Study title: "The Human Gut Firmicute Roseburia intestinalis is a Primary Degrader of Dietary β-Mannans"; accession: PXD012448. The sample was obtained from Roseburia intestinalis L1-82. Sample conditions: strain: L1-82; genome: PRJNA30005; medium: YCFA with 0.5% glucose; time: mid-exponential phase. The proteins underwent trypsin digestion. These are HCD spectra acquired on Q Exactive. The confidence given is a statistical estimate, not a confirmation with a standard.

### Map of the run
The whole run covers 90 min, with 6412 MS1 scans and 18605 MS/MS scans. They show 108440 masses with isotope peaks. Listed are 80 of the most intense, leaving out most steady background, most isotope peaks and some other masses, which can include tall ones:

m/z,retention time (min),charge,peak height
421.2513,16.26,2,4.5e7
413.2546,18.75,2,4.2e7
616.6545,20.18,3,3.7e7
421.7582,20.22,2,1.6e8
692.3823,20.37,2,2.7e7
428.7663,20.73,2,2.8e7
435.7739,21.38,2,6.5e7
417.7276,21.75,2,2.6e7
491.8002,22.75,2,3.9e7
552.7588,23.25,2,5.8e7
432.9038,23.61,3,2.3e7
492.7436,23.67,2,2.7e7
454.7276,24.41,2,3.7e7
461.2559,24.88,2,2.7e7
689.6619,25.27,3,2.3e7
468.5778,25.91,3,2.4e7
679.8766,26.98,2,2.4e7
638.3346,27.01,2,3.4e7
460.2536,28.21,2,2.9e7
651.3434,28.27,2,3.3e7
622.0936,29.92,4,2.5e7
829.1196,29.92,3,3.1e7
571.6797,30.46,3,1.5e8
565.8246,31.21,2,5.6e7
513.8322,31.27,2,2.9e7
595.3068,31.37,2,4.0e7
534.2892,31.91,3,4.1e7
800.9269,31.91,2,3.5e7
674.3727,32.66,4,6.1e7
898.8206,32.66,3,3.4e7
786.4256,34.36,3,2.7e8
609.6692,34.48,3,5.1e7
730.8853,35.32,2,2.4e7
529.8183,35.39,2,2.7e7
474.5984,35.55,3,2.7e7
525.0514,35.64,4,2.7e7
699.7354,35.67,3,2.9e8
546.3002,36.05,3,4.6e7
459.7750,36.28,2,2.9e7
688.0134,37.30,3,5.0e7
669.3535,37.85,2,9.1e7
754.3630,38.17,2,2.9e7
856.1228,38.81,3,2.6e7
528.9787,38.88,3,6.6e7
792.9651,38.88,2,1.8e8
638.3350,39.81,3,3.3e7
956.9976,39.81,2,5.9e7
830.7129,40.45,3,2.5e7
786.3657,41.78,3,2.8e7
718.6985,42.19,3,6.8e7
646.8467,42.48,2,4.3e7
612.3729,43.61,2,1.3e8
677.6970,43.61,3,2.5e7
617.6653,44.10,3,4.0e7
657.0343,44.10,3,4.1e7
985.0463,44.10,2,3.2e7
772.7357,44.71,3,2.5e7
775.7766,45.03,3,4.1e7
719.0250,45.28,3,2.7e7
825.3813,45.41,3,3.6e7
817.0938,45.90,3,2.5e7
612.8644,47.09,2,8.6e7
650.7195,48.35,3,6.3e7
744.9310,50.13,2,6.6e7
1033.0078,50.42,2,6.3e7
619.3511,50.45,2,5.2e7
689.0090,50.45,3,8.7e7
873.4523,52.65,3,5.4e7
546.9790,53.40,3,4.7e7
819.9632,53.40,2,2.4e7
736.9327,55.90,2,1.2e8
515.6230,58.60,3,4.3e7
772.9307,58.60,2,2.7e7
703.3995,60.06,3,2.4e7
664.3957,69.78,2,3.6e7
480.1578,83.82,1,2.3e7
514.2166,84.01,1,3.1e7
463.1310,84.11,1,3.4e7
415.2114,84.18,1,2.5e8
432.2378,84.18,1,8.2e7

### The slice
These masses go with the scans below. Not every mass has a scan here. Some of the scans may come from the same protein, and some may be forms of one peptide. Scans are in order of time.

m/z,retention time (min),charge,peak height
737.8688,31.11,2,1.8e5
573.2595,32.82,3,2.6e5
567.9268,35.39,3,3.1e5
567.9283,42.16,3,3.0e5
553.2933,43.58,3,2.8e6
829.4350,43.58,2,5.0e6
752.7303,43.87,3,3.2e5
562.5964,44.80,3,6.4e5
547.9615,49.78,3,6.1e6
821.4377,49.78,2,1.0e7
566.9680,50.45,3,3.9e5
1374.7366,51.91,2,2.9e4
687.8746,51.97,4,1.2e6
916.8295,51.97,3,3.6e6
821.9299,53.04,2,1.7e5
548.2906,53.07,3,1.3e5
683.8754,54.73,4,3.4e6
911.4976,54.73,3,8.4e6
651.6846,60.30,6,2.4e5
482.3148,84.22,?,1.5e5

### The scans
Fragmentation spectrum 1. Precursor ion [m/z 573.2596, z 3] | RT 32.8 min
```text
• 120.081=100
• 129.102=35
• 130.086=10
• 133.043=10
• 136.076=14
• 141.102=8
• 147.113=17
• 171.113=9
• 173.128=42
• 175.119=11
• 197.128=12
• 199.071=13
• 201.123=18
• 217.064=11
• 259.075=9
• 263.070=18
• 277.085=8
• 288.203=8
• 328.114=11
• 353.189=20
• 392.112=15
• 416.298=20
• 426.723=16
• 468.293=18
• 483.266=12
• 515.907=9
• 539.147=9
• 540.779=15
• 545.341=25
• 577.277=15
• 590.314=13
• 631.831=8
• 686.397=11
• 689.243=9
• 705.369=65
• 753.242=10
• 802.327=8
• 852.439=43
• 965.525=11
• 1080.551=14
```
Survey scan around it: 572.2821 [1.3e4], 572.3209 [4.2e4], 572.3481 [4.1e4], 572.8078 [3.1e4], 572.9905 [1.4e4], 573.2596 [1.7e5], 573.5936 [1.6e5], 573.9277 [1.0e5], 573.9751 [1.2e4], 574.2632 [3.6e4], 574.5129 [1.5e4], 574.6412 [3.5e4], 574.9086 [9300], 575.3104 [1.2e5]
Peaks accounted for:
imm(F) 120.081
y5 705.369
y6 852.439
y1-H2O 129.102
y4 545.341
y3 416.298
y5^2+ 353.189
b2 263.070
y1 147.113
y6^2+ 426.723
y8^2+ 540.779
b3 392.112
y8 1080.551
b2-CH4SO 199.071
y9^2+ 590.314
y7^2+ 483.266
b3-CH4SO 328.114
y7 965.525
imm(C(cam)) 133.043
y1-NH3 130.086
b6 753.242
internal EM(ox)-H2O 259.075
b4 539.147
b6-CH4SO 689.243
b7-CH4SO 802.327
internal EM(ox) 277.085
Interpretation: M(ox)DEM(ox)VDLFC(cam)ELRK
Certainty: almost certain
Competing matches: -

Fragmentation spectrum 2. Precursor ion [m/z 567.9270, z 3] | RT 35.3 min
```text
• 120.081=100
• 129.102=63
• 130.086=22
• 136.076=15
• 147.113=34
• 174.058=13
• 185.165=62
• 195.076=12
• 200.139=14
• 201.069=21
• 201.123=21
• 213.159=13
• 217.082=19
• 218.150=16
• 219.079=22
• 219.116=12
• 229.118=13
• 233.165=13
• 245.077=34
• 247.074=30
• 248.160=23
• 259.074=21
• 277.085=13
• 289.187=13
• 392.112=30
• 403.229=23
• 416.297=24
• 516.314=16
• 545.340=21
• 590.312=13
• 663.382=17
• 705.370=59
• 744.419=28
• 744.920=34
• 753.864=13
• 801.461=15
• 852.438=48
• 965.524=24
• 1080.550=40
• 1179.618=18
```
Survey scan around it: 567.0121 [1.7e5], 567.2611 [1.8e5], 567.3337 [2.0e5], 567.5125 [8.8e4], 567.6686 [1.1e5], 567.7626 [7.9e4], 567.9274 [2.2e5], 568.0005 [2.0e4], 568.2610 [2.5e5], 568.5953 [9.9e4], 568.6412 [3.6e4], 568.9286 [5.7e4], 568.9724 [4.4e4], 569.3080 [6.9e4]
Compared with scan 1, the neutral mass is about 16.00 Da lighter. The peaks in common include that scan's y1, y3, y4, y5, y6, y7, y8 and y9^2+. Moved by the same mass: that scan's b2 to 247.074.
Peaks accounted for:
imm(F) 120.081
y1-H2O 129.102
y5 705.370
y6 852.438
y8 1080.550
internal DE 245.077
y1 147.113
b2 247.074
internal DEM(ox) 392.112
y3 416.297
y7 965.524
a2 219.079
y1-NH3 130.086
internal DL-CO 201.123
internal EM(ox)-H2O 259.074
y4 545.340
internal DE-CO 217.082
y9 1179.618
y3-NH3^2+ 200.139
y9^2+ 590.312
internal DL 229.118
internal EM(ox) 277.085
Interpretation: MDEM(ox)VDLFC(cam)ELRK
Certainty: about even
Competing matches: M(ox)DEMVDLFC(cam)ELRK (about even)

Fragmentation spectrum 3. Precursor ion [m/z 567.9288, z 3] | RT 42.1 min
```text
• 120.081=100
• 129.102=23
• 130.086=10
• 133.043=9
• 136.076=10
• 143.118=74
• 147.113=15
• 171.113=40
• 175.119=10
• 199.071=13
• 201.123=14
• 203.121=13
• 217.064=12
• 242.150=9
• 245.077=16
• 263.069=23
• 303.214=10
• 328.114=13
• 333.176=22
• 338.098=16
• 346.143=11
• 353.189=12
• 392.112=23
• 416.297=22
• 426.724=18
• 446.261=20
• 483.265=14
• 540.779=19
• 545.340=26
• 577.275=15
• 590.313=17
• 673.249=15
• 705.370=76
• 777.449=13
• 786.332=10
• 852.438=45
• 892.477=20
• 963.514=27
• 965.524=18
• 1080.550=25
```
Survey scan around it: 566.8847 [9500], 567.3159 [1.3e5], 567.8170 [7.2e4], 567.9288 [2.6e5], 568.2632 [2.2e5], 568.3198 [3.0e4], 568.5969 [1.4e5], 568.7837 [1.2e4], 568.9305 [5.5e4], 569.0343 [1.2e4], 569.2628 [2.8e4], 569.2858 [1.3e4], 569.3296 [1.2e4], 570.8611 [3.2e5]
Relative to scan 1, this peptide measures about 15.99 Da lighter. Shared peaks include that scan's y5^2+, y6, y6^2+, y7, y7^2+, y8, y8^2+ and y9^2+.
Peaks accounted for:
imm(F) 120.081
y5 705.370
y6 852.438
y4 545.340
y8 1080.550
y1-H2O 129.102
b2 263.069
b3 392.112
y3 416.297
y8^2+ 540.779
y6^2+ 426.724
y7 965.524
y9^2+ 590.313
internal DE 245.077
b6-CH4SO 673.249
y1 147.113
y7^2+ 483.265
b3-CH4SO 328.114
b2-CH4SO 199.071
y5^2+ 353.189
internal MVD 346.143
b7-CH4SO 786.332
y2 303.214
y1-NH3 130.086
imm(C(cam)) 133.043
Interpretation: M(ox)DEMVDLFC(cam)ELRK
Certainty: almost certain
Competing matches: -
Looks chimeric with: GLADAFIIGEK [z=2] - b2 171.113, b3 242.150, y3 333.176, y4 446.261, y7 777.449, y8 892.477, y9 963.514

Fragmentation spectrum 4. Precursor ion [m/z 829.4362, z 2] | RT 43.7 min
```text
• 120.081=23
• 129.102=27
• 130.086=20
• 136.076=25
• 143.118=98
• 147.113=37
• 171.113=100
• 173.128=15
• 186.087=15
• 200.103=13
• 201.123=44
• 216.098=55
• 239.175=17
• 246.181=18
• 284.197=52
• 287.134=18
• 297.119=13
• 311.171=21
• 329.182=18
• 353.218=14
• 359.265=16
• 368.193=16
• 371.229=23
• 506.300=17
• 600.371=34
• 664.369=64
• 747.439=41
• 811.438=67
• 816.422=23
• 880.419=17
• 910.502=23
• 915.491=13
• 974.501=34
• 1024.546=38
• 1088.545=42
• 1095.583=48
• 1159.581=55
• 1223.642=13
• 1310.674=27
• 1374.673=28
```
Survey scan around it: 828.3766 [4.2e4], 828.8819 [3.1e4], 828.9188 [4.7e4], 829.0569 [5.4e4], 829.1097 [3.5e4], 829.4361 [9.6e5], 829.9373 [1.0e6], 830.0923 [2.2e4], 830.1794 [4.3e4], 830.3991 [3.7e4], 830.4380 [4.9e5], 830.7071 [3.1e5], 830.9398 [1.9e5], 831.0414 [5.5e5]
Peaks accounted for:
b2 171.113
a2 143.118
y7 811.438
y6 664.369
y10 1159.581
internal SQ 216.098
b3 284.197
y10-CH4SO 1095.583
internal LS 201.123
y9 1088.545
y7-CH4SO 747.439
y9-CH4SO 1024.546
y1 147.113
y6-CH4SO 600.371
y8 974.501
y12 1374.673
y12-CH4SO 1310.674
y1-H2O 129.102
imm(Y) 136.076
y8-CH4SO 910.502
b4 371.229
imm(F) 120.081
internal LSQ-H2O 311.171
y1-NH3 130.086
internal LSQ 329.182
internal SQA 287.134
y2 246.181
y4 506.300
y3 359.265
internal LS-CO 173.128
internal AN 186.087
b4-H2O 353.218
y11-CH4SO 1223.642
internal QA 200.103
Interpretation: GILSQANYFGTM(ox)LVK
Certainty: almost certain
Competing matches: -

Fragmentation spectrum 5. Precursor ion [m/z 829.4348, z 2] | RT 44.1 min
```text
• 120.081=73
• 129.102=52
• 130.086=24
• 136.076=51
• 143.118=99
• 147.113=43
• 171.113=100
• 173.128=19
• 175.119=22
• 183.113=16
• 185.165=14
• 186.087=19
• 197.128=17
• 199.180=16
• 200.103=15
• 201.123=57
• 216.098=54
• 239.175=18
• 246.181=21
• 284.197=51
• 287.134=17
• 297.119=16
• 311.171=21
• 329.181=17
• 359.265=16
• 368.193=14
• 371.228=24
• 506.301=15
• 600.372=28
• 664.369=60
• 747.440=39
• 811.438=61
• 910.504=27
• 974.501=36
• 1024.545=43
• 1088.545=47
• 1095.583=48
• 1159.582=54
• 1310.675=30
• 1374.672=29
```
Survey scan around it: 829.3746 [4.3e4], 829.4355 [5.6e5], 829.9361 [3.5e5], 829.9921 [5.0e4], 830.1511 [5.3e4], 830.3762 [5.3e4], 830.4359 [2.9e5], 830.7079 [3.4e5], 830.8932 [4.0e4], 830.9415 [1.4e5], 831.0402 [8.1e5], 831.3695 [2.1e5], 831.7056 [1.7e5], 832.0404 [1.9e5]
The same precursor as scan 4 and at about the same time. The peaks in common include that scan's y3, y4, y6, y7, y8, y9, y10 and y12.
Peaks accounted for:
b2 171.113
a2 143.118
imm(F) 120.081
y7 811.438
y6 664.369
internal LS 201.123
internal SQ 216.098
y10 1159.582
y1-H2O 129.102
imm(Y) 136.076
b3 284.197
y10-CH4SO 1095.583
y9 1088.545
y1 147.113
y9-CH4SO 1024.545
y7-CH4SO 747.440
y8 974.501
y12-CH4SO 1310.675
y12 1374.672
y6-CH4SO 600.372
y8-CH4SO 910.504
b4 371.228
y1-NH3 130.086
internal LSQ-H2O 311.171
y2 246.181
internal LS-CO 173.128
internal AN 186.087
internal LSQ 329.181
internal SQA 287.134
y3 359.265
internal LS-H2O 183.113
y4 506.301
internal QA 200.103
Interpretation: GILSQANYFGTM(ox)LVK
Certainty: almost certain
Competing matches: -

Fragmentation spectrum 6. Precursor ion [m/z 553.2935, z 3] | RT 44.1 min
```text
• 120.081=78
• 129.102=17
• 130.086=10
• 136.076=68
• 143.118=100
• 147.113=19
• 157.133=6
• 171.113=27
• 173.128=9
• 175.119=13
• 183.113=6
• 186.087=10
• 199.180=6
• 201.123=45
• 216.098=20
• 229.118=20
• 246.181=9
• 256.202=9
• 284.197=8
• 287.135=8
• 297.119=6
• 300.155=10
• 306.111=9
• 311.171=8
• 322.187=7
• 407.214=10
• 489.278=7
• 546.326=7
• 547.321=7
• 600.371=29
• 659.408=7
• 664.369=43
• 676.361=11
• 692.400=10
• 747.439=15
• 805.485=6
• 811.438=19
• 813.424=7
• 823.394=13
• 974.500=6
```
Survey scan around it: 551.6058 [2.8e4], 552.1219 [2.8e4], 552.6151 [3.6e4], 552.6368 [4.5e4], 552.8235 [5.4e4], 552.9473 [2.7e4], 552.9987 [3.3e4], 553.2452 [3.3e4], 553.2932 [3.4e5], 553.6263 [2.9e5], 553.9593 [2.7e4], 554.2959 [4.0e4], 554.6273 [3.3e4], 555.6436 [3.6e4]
Same neutral mass as scan 4, at another charge and at about the same time. Shared peaks include that scan's b2, b3, y1, y2, y6, y7 and y8.
Peaks accounted for:
a2 143.118
imm(F) 120.081
imm(Y) 136.076
internal LS 201.123
y6 664.369
y6-CH4SO 600.371
b2 171.113
internal SQ 216.098
y7 811.438
y1 147.113
y1-H2O 129.102
y7-CH4SO 747.439
internal AN 186.087
y1-NH3 130.086
internal GTM(ox) 306.111
y2 246.181
internal LS-CO 173.128
a3 256.202
internal SQA 287.135
b3 284.197
y4-NH3 489.278
internal LS-H2O 183.113
y8 974.500
Interpretation: GILSQANYFGTM(ox)LVK
Certainty: almost certain
Competing matches: -

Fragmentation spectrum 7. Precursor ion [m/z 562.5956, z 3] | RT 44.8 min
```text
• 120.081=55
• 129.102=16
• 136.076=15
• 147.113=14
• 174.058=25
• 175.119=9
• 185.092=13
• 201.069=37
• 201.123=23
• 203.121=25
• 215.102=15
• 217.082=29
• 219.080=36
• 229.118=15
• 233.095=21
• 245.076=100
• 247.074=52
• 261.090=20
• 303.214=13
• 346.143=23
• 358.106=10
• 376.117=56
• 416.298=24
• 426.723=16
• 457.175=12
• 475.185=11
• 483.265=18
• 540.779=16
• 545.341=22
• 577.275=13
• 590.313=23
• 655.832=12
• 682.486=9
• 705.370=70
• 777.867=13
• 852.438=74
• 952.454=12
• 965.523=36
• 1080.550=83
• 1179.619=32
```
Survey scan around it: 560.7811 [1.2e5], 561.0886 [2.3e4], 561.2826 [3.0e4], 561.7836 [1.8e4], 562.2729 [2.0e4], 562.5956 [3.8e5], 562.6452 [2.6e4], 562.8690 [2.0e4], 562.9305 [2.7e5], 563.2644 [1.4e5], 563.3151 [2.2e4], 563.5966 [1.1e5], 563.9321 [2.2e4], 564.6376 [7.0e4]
Relative to scan 3, the neutral mass is about 16.00 Da lighter. Shared peaks include scan 3's y5, y6, y6^2+, y7, y7^2+, y8, y8^2+ and y9^2+. Shifted by that mass: scan 3's b2 to 247.074, b3 to 376.117.
Peaks accounted for:
internal DE 245.076
y8 1080.550
y6 852.438
y5 705.370
b3 376.117
imm(F) 120.081
b2 247.074
y7 965.523
a2 219.080
y9 1179.619
internal DE-CO 217.082
y3 416.298
internal MVD 346.143
y9^2+ 590.313
internal DL-CO 201.123
y4 545.341
internal EM-CO 233.095
internal EM 261.090
y7^2+ 483.265
y6^2+ 426.723
y1-H2O 129.102
y8^2+ 540.779
internal VD 215.102
internal DL 229.118
y1 147.113
y2 303.214
y12^2+ 777.867
y10^2+ 655.832
internal DEMV 475.185
b3-H2O 358.106
Interpretation: MDEMVDLFC(cam)ELRK
Certainty: almost certain
Competing matches: -

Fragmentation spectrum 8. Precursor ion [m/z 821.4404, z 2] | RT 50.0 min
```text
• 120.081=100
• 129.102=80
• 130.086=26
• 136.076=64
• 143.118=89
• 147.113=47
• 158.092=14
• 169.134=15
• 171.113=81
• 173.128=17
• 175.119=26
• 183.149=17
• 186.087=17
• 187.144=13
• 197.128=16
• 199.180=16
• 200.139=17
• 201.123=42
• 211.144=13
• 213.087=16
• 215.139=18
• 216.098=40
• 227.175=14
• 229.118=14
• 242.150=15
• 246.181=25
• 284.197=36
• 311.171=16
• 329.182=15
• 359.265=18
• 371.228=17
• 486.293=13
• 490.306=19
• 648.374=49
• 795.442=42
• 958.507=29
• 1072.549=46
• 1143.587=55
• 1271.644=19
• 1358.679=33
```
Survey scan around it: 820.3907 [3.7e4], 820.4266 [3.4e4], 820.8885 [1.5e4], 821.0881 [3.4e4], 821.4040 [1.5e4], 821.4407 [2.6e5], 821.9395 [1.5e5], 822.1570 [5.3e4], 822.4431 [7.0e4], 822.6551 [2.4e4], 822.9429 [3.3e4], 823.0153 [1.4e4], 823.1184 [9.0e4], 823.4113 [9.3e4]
Against scan 5, this peptide measures about 15.99 Da lighter. Shared peaks include that scan's b2, b3, b4, y1, y2 and y3. Moved by the same mass: scan 5's y4 to 490.306, y6 to 648.374, y7 to 795.442, y8 to 958.507, y9 to 1072.549.
Peaks accounted for:
imm(F) 120.081
a2 143.118
b2 171.113
y1-H2O 129.102
imm(Y) 136.076
y10 1143.587
y6 648.374
y1 147.113
y9 1072.549
y7 795.442
internal LS 201.123
internal SQ 216.098
b3 284.197
y12 1358.679
y8 958.507
y1-NH3 130.086
y2 246.181
y11 1271.644
y4 490.306
y3 359.265
internal AN 186.087
b4 371.228
internal LS-CO 173.128
internal IL-CO 199.180
internal LSQ-H2O 311.171
internal LSQ 329.182
internal IL 227.175
internal AN-CO 158.092
Interpretation: GILSQANYFGTMLVK
Certainty: almost certain
Competing matches: -

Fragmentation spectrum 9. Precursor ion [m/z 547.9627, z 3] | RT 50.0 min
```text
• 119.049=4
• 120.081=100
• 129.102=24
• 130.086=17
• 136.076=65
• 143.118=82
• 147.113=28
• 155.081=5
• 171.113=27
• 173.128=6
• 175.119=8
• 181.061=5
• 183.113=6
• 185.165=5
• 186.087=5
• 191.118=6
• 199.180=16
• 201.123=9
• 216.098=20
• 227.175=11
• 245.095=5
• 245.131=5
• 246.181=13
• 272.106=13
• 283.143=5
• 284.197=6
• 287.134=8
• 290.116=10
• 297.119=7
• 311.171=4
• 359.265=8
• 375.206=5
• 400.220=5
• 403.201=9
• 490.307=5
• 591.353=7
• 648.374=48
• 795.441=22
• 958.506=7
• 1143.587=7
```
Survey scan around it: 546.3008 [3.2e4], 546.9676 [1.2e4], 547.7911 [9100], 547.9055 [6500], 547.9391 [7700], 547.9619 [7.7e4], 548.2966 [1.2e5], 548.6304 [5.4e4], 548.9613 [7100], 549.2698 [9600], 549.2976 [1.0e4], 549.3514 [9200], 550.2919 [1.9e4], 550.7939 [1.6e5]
Same neutral mass as scan 8, in a different charge state and at about the same time. The peaks in common include scan 8's y1, y2, y3, y4, y6, y7, y8 and y10.
Peaks accounted for:
imm(F) 120.081
a2 143.118
imm(Y) 136.076
y6 648.374
y1 147.113
b2 171.113
y1-H2O 129.102
y7 795.441
internal SQ 216.098
y1-NH3 130.086
internal IL-CO 199.180
internal GTM-H2O 272.106
y2 246.181
internal IL 227.175
internal GTM 290.116
internal LS 201.123
internal GTML 403.201
y3 359.265
internal SQA 287.134
y8 958.506
y10 1143.587
y5 591.353
internal LS-CO 173.128
internal LS-H2O 183.113
b3 284.197
y4 490.307
internal ML 245.131
internal LSQA 400.220
internal AN 186.087
Interpretation: GILSQANYFGTMLVK
Certainty: almost certain
Competing matches: -

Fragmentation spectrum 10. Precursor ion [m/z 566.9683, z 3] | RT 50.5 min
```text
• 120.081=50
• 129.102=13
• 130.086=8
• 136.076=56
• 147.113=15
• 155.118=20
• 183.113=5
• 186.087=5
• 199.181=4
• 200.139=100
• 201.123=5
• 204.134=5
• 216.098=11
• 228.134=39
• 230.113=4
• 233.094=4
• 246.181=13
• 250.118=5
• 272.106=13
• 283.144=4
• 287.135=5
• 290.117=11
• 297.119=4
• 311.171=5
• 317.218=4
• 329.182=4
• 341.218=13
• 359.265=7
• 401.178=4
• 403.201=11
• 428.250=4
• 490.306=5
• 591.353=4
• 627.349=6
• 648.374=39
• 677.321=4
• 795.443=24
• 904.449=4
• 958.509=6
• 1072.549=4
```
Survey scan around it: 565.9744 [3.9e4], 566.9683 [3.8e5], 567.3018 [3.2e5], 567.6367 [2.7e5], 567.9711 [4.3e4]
Relative to scan 9, this peptide measures about 57.02 Da heavier. Shared peaks include that scan's y1, y2, y3, y4, y5, y6, y7 and y8. Shifted by that mass: that scan's b2 to 228.134, b3 to 341.218.
Peaks accounted for:
a2 200.139
imm(Y) 136.076
imm(F) 120.081
b2 228.134
y6 648.374
y7 795.443
y1 147.113
y1-H2O 129.102
b3 341.218
y2 246.181
internal GTM-H2O 272.106
internal SQ 216.098
internal GTM 290.117
internal GTML 403.201
y1-NH3 130.086
y3 359.265
y8 958.509
b6 627.349
internal LS 201.123
internal LS-H2O 183.113
internal AN 186.087
internal LSQ-H2O 311.171
y4 490.306
internal SQA 287.135
y5 591.353
y9 1072.549
internal SQAN 401.178
internal TM 233.094
internal LSQ 329.182
b4 428.250
b8 904.449
Interpretation: (cam)-GILSQANYFGTMLVK
Certainty: more likely than not
Competing matches: -

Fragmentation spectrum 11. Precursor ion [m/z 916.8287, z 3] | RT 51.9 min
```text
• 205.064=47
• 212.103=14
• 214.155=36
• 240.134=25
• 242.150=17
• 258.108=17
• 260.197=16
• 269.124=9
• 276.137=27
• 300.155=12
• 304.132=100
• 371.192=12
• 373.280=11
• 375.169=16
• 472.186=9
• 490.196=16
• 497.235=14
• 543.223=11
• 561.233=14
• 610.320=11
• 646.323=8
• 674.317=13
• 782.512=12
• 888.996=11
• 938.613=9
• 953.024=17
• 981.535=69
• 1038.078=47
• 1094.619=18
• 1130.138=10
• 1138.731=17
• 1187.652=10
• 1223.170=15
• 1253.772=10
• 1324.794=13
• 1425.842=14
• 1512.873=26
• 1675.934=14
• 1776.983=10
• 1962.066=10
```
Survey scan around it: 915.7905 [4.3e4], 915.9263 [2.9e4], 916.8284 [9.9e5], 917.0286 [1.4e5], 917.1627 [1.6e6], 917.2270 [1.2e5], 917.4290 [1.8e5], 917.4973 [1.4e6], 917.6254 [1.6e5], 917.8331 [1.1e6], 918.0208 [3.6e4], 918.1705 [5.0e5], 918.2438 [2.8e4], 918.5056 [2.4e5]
Peaks accounted for:
b3 304.132
y19^2+ 981.535
y20^2+ 1038.078
b2 205.064
internal LQ-CO 214.155
a3 276.137
y14 1512.873
b3-CH4SO 240.134
y21^2+ 1094.619
internal ADA 258.108
internal LQ 242.150
y18^2+ 953.024
y10 1138.731
y2 260.197
b4 375.169
b5 490.196
y24^2+ 1223.170
y13 1425.842
b6 561.233
b6-CH4SO 497.235
y15 1675.934
b7 674.317
y12 1324.794
internal DAL 300.155
internal ADAL 371.192
y7 782.512
b7-CH4SO 610.320
b6-H2O 543.223
y16^2+ 888.996
y3 373.280
y22^2+ 1130.138
y19 1962.066
y23^2+ 1187.652
y16 1776.983
b5-H2O 472.186
y8 938.613
a7 646.323
Interpretation: M(ox)GVADALLGGATYSTADTVRPALQLIK
Certainty: almost certain
Competing matches: -

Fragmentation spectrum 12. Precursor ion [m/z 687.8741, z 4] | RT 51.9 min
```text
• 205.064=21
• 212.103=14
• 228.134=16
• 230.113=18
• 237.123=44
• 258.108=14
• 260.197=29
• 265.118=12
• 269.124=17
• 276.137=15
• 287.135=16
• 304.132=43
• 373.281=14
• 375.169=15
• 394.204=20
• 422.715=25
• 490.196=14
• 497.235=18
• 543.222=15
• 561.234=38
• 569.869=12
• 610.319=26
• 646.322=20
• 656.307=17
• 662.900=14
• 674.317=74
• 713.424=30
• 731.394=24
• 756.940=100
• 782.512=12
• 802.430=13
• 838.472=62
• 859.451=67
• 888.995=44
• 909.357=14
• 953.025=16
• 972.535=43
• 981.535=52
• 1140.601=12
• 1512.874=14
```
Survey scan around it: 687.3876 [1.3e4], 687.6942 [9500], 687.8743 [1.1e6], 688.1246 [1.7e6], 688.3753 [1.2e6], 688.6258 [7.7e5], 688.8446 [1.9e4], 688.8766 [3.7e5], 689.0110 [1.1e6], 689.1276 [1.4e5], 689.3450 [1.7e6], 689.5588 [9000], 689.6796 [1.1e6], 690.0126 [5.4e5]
The same neutral mass as scan 11, in a different charge state and at about the same time. The peaks in common include scan 11's b7, y2, y3, y7, y14, y16^2+, y18^2+ and y19^2+.
Peaks accounted for:
y14^2+ 756.940
b7 674.317
y15^2+ 838.472
y19^2+ 981.535
y16^2+ 888.995
internal TY-CO 237.123
b3 304.132
y19-H2O^2+ 972.535
b6 561.234
y13^2+ 713.424
y2 260.197
b7-CH4SO 610.319
b2 205.064
a7 646.322
internal GAT 230.113
b6-CH4SO 497.235
b7-H2O 656.307
y18^2+ 953.025
internal GGAT 287.135
internal GVA 228.134
b4 375.169
a3 276.137
b6-H2O 543.222
b5 490.196
internal GAT-H2O 212.103
internal ADA 258.108
y12^2+ 662.900
y3 373.281
y14 1512.874
y7 782.512
internal TY 265.118
y10^2+ 569.869
Interpretation: M(ox)GVADALLGGATYSTADTVRPALQLIK
Certainty: almost certain
Competing matches: -

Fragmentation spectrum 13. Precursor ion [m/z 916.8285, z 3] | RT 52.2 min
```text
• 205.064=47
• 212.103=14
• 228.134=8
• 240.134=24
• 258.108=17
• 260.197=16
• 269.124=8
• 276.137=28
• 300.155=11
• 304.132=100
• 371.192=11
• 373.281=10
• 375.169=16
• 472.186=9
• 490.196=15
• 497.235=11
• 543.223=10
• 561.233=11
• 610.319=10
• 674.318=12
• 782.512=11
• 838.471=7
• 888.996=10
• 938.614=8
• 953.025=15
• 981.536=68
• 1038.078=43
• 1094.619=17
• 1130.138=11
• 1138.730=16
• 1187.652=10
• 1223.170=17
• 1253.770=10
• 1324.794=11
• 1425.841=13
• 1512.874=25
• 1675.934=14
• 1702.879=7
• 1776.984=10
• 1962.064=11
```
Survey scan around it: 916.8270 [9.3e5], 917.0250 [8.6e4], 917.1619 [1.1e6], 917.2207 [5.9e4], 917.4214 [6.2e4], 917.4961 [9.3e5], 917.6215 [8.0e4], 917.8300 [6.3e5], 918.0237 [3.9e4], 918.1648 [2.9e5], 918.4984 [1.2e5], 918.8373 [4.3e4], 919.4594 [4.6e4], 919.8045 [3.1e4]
Same precursor as scan 11 and at about the same time. Recurring here: scan 11's y18^2+, y19, y19^2+, y20^2+, y21^2+, y22^2+, y23^2+ and y24^2+.
Peaks accounted for:
b3 304.132
y19^2+ 981.536
b2 205.064
y20^2+ 1038.078
a3 276.137
y14 1512.874
b3-CH4SO 240.134
internal ADA 258.108
y21^2+ 1094.619
y24^2+ 1223.170
y10 1138.730
b4 375.169
y2 260.197
y18^2+ 953.025
b5 490.196
y15 1675.934
y13 1425.841
b7 674.318
b6-CH4SO 497.235
y12 1324.794
internal DAL 300.155
y19 1962.064
b6 561.233
internal ADAL 371.192
y22^2+ 1130.138
y7 782.512
b6-H2O 543.223
y23^2+ 1187.652
b7-CH4SO 610.319
y16^2+ 888.996
y3 373.281
y16 1776.984
b5-H2O 472.186
internal GVA 228.134
y8 938.614
y15^2+ 838.471
Interpretation: M(ox)GVADALLGGATYSTADTVRPALQLIK
Certainty: almost certain
Competing matches: -

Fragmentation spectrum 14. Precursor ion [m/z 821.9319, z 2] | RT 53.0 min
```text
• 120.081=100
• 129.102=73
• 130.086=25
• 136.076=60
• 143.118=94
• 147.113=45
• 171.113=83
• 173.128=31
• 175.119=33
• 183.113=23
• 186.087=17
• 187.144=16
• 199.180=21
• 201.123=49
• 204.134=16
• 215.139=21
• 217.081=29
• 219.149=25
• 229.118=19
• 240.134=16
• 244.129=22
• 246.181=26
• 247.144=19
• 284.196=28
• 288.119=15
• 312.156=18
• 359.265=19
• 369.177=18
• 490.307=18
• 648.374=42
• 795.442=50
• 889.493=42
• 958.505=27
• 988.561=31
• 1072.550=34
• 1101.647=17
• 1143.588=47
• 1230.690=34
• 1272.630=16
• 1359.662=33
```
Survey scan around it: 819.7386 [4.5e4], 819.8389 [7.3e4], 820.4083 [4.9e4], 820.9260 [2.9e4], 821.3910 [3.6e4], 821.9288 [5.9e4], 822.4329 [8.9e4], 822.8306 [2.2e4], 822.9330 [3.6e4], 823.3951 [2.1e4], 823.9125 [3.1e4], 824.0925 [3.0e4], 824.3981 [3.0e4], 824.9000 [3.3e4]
Against scan 9, this peptide measures about 0.98 Da heavier. Recurring here: scan 9's y1, y2, y3, y4, y6, y7, y8 and y10.
Peaks accounted for:
imm(F) 120.081
a2 143.118
b2 171.113
y1-H2O 129.102
imm(Y) 136.076
y7 795.442
internal LS 201.123
y10 1143.588
y1 147.113
y6 648.374
y9 1072.550
y12 1359.662
internal LS-CO 173.128
internal SQ(deam) 217.081
b3 284.196
y8 958.505
y2 246.181
y1-NH3 130.086
internal LS-H2O 183.113
y3 359.265
y4 490.307
internal AN 186.087
y11 1272.630
internal SQ(deam)A 288.119
Interpretation: GILSQ(deam)ANYFGTMLVK
Certainty: almost certain
Competing matches: -

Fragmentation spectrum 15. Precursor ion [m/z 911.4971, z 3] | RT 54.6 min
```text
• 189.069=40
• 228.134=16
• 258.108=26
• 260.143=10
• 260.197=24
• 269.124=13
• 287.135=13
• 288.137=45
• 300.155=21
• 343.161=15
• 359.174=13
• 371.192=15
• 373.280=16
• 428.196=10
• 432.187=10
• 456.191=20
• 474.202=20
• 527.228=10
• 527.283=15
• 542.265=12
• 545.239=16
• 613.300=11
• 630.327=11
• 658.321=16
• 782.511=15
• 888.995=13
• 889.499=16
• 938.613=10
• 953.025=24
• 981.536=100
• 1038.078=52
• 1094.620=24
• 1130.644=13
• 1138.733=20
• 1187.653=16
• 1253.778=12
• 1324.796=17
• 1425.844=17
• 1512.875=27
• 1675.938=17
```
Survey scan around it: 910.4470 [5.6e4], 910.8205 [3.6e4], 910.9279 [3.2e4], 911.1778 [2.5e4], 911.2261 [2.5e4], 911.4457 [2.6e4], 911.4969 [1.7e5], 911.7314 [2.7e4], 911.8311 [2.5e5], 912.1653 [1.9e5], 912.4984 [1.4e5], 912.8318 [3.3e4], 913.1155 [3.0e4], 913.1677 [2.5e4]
Relative to scan 13, the neutral mass is about 15.99 Da lighter. Recurring here: scan 13's y14, y15, y16^2+, y18^2+, y19^2+, y20^2+, y21^2+ and y23^2+. Shifted by that mass: scan 13's b2 to 189.069, b3 to 288.137, b4 to 359.174, b5 to 474.202, b6 to 545.239.
Peaks accounted for:
y19^2+ 981.536
y20^2+ 1038.078
b3 288.137
b2 189.069
y14 1512.875
internal ADA 258.108
y21^2+ 1094.620
y2 260.197
y18^2+ 953.025
internal DAL 300.155
b5 474.202
y10 1138.733
b5-H2O 456.191
y13 1425.844
y15 1675.938
y12 1324.796
y3 373.280
y23^2+ 1187.653
b7 658.321
internal GVA 228.134
y16^2+ isotope 889.499
b6 545.239
internal GVAD 343.161
y7 782.511
internal ADAL 371.192
y16^2+ 888.995
internal GGAT 287.135
b4 359.174
a7 630.327
a3 260.143
b6-H2O 527.228
y8 938.613
Interpretation: MGVADALLGGATYSTADTVRPALQLIK
Certainty: almost certain
Competing matches: -

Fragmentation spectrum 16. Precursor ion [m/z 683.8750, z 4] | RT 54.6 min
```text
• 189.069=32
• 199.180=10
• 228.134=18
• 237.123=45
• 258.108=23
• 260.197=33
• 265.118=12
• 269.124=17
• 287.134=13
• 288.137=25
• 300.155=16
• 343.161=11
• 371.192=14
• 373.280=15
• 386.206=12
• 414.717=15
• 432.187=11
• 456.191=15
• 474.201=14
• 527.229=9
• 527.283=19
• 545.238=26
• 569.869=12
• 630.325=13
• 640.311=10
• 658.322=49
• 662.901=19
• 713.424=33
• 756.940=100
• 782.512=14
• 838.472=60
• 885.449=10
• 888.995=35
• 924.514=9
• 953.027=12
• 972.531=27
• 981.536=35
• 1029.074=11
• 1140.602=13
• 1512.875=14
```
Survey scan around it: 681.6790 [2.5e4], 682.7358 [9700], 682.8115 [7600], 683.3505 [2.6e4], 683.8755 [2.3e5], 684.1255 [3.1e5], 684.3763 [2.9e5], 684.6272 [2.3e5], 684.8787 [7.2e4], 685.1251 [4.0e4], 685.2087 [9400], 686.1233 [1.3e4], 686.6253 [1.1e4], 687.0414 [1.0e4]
Same neutral mass as scan 15, at another charge and at about the same time. Recurring here: scan 15's b7, y2, y3, y7, y14, y16^2+, y18^2+ and y19^2+.
Peaks accounted for:
y14^2+ 756.940
y15^2+ 838.472
b7 658.322
internal TY-CO 237.123
y16^2+ 888.995
y19^2+ 981.536
y13^2+ 713.424
y2 260.197
b2 189.069
y19-H2O^2+ 972.531
b6 545.238
b3 288.137
internal ADA 258.108
y12^2+ 662.901
internal GVA 228.134
internal DAL 300.155
y3 373.280
b5-H2O 456.191
y7 782.512
y14 1512.875
b5 474.201
internal ADAL 371.192
a7 630.325
internal GGAT 287.134
y18^2+ 953.027
y10^2+ 569.869
internal TY 265.118
internal GVAD 343.161
y20-H2O^2+ 1029.074
b10 885.449
b7-H2O 640.311
b6-H2O 527.229
y17^2+ 924.514
Interpretation: MGVADALLGGATYSTADTVRPALQLIK
Certainty: almost certain
Competing matches: -

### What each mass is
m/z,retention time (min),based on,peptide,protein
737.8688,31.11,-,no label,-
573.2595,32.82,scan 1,M(ox)DEM(ox)VDLFC(cam)ELRK,pta
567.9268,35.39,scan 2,MDEM(ox)VDLFC(cam)ELRK (site uncertain),pta
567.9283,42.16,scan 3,M(ox)DEMVDLFC(cam)ELRK,pta
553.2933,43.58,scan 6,GILSQANYFGTM(ox)LVK,pta
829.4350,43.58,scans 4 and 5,GILSQANYFGTM(ox)LVK,pta
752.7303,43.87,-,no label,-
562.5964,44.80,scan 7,MDEMVDLFC(cam)ELRK,pta
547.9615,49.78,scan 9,GILSQANYFGTMLVK,pta
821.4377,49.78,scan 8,GILSQANYFGTMLVK,pta
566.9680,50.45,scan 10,(cam)-GILSQANYFGTMLVK (uncertain),"pta, if the peptide is right"
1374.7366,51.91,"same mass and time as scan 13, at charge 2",M(ox)GVADALLGGATYSTADTVRPALQLIK,pta
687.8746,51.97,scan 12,M(ox)GVADALLGGATYSTADTVRPALQLIK,pta
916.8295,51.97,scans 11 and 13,M(ox)GVADALLGGATYSTADTVRPALQLIK,pta
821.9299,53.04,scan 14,GILSQ(deam)ANYFGTMLVK,pta
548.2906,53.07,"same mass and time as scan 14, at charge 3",GILSQ(deam)ANYFGTMLVK,pta
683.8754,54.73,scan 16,MGVADALLGGATYSTADTVRPALQLIK,pta
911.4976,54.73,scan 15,MGVADALLGGATYSTADTVRPALQLIK,pta
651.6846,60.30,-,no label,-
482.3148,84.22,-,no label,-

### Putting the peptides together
- Scans 1, 2, 3, 4, 5, 6, 7, 8, 9, 11, 12, 13, 14, 15 and 16: 3 peptides of Phosphate acetyltransferase (pta, C7GFE6). These scans cover residues 96-108 and 119-160 of its 346 residues. Scan 10 may belong here too.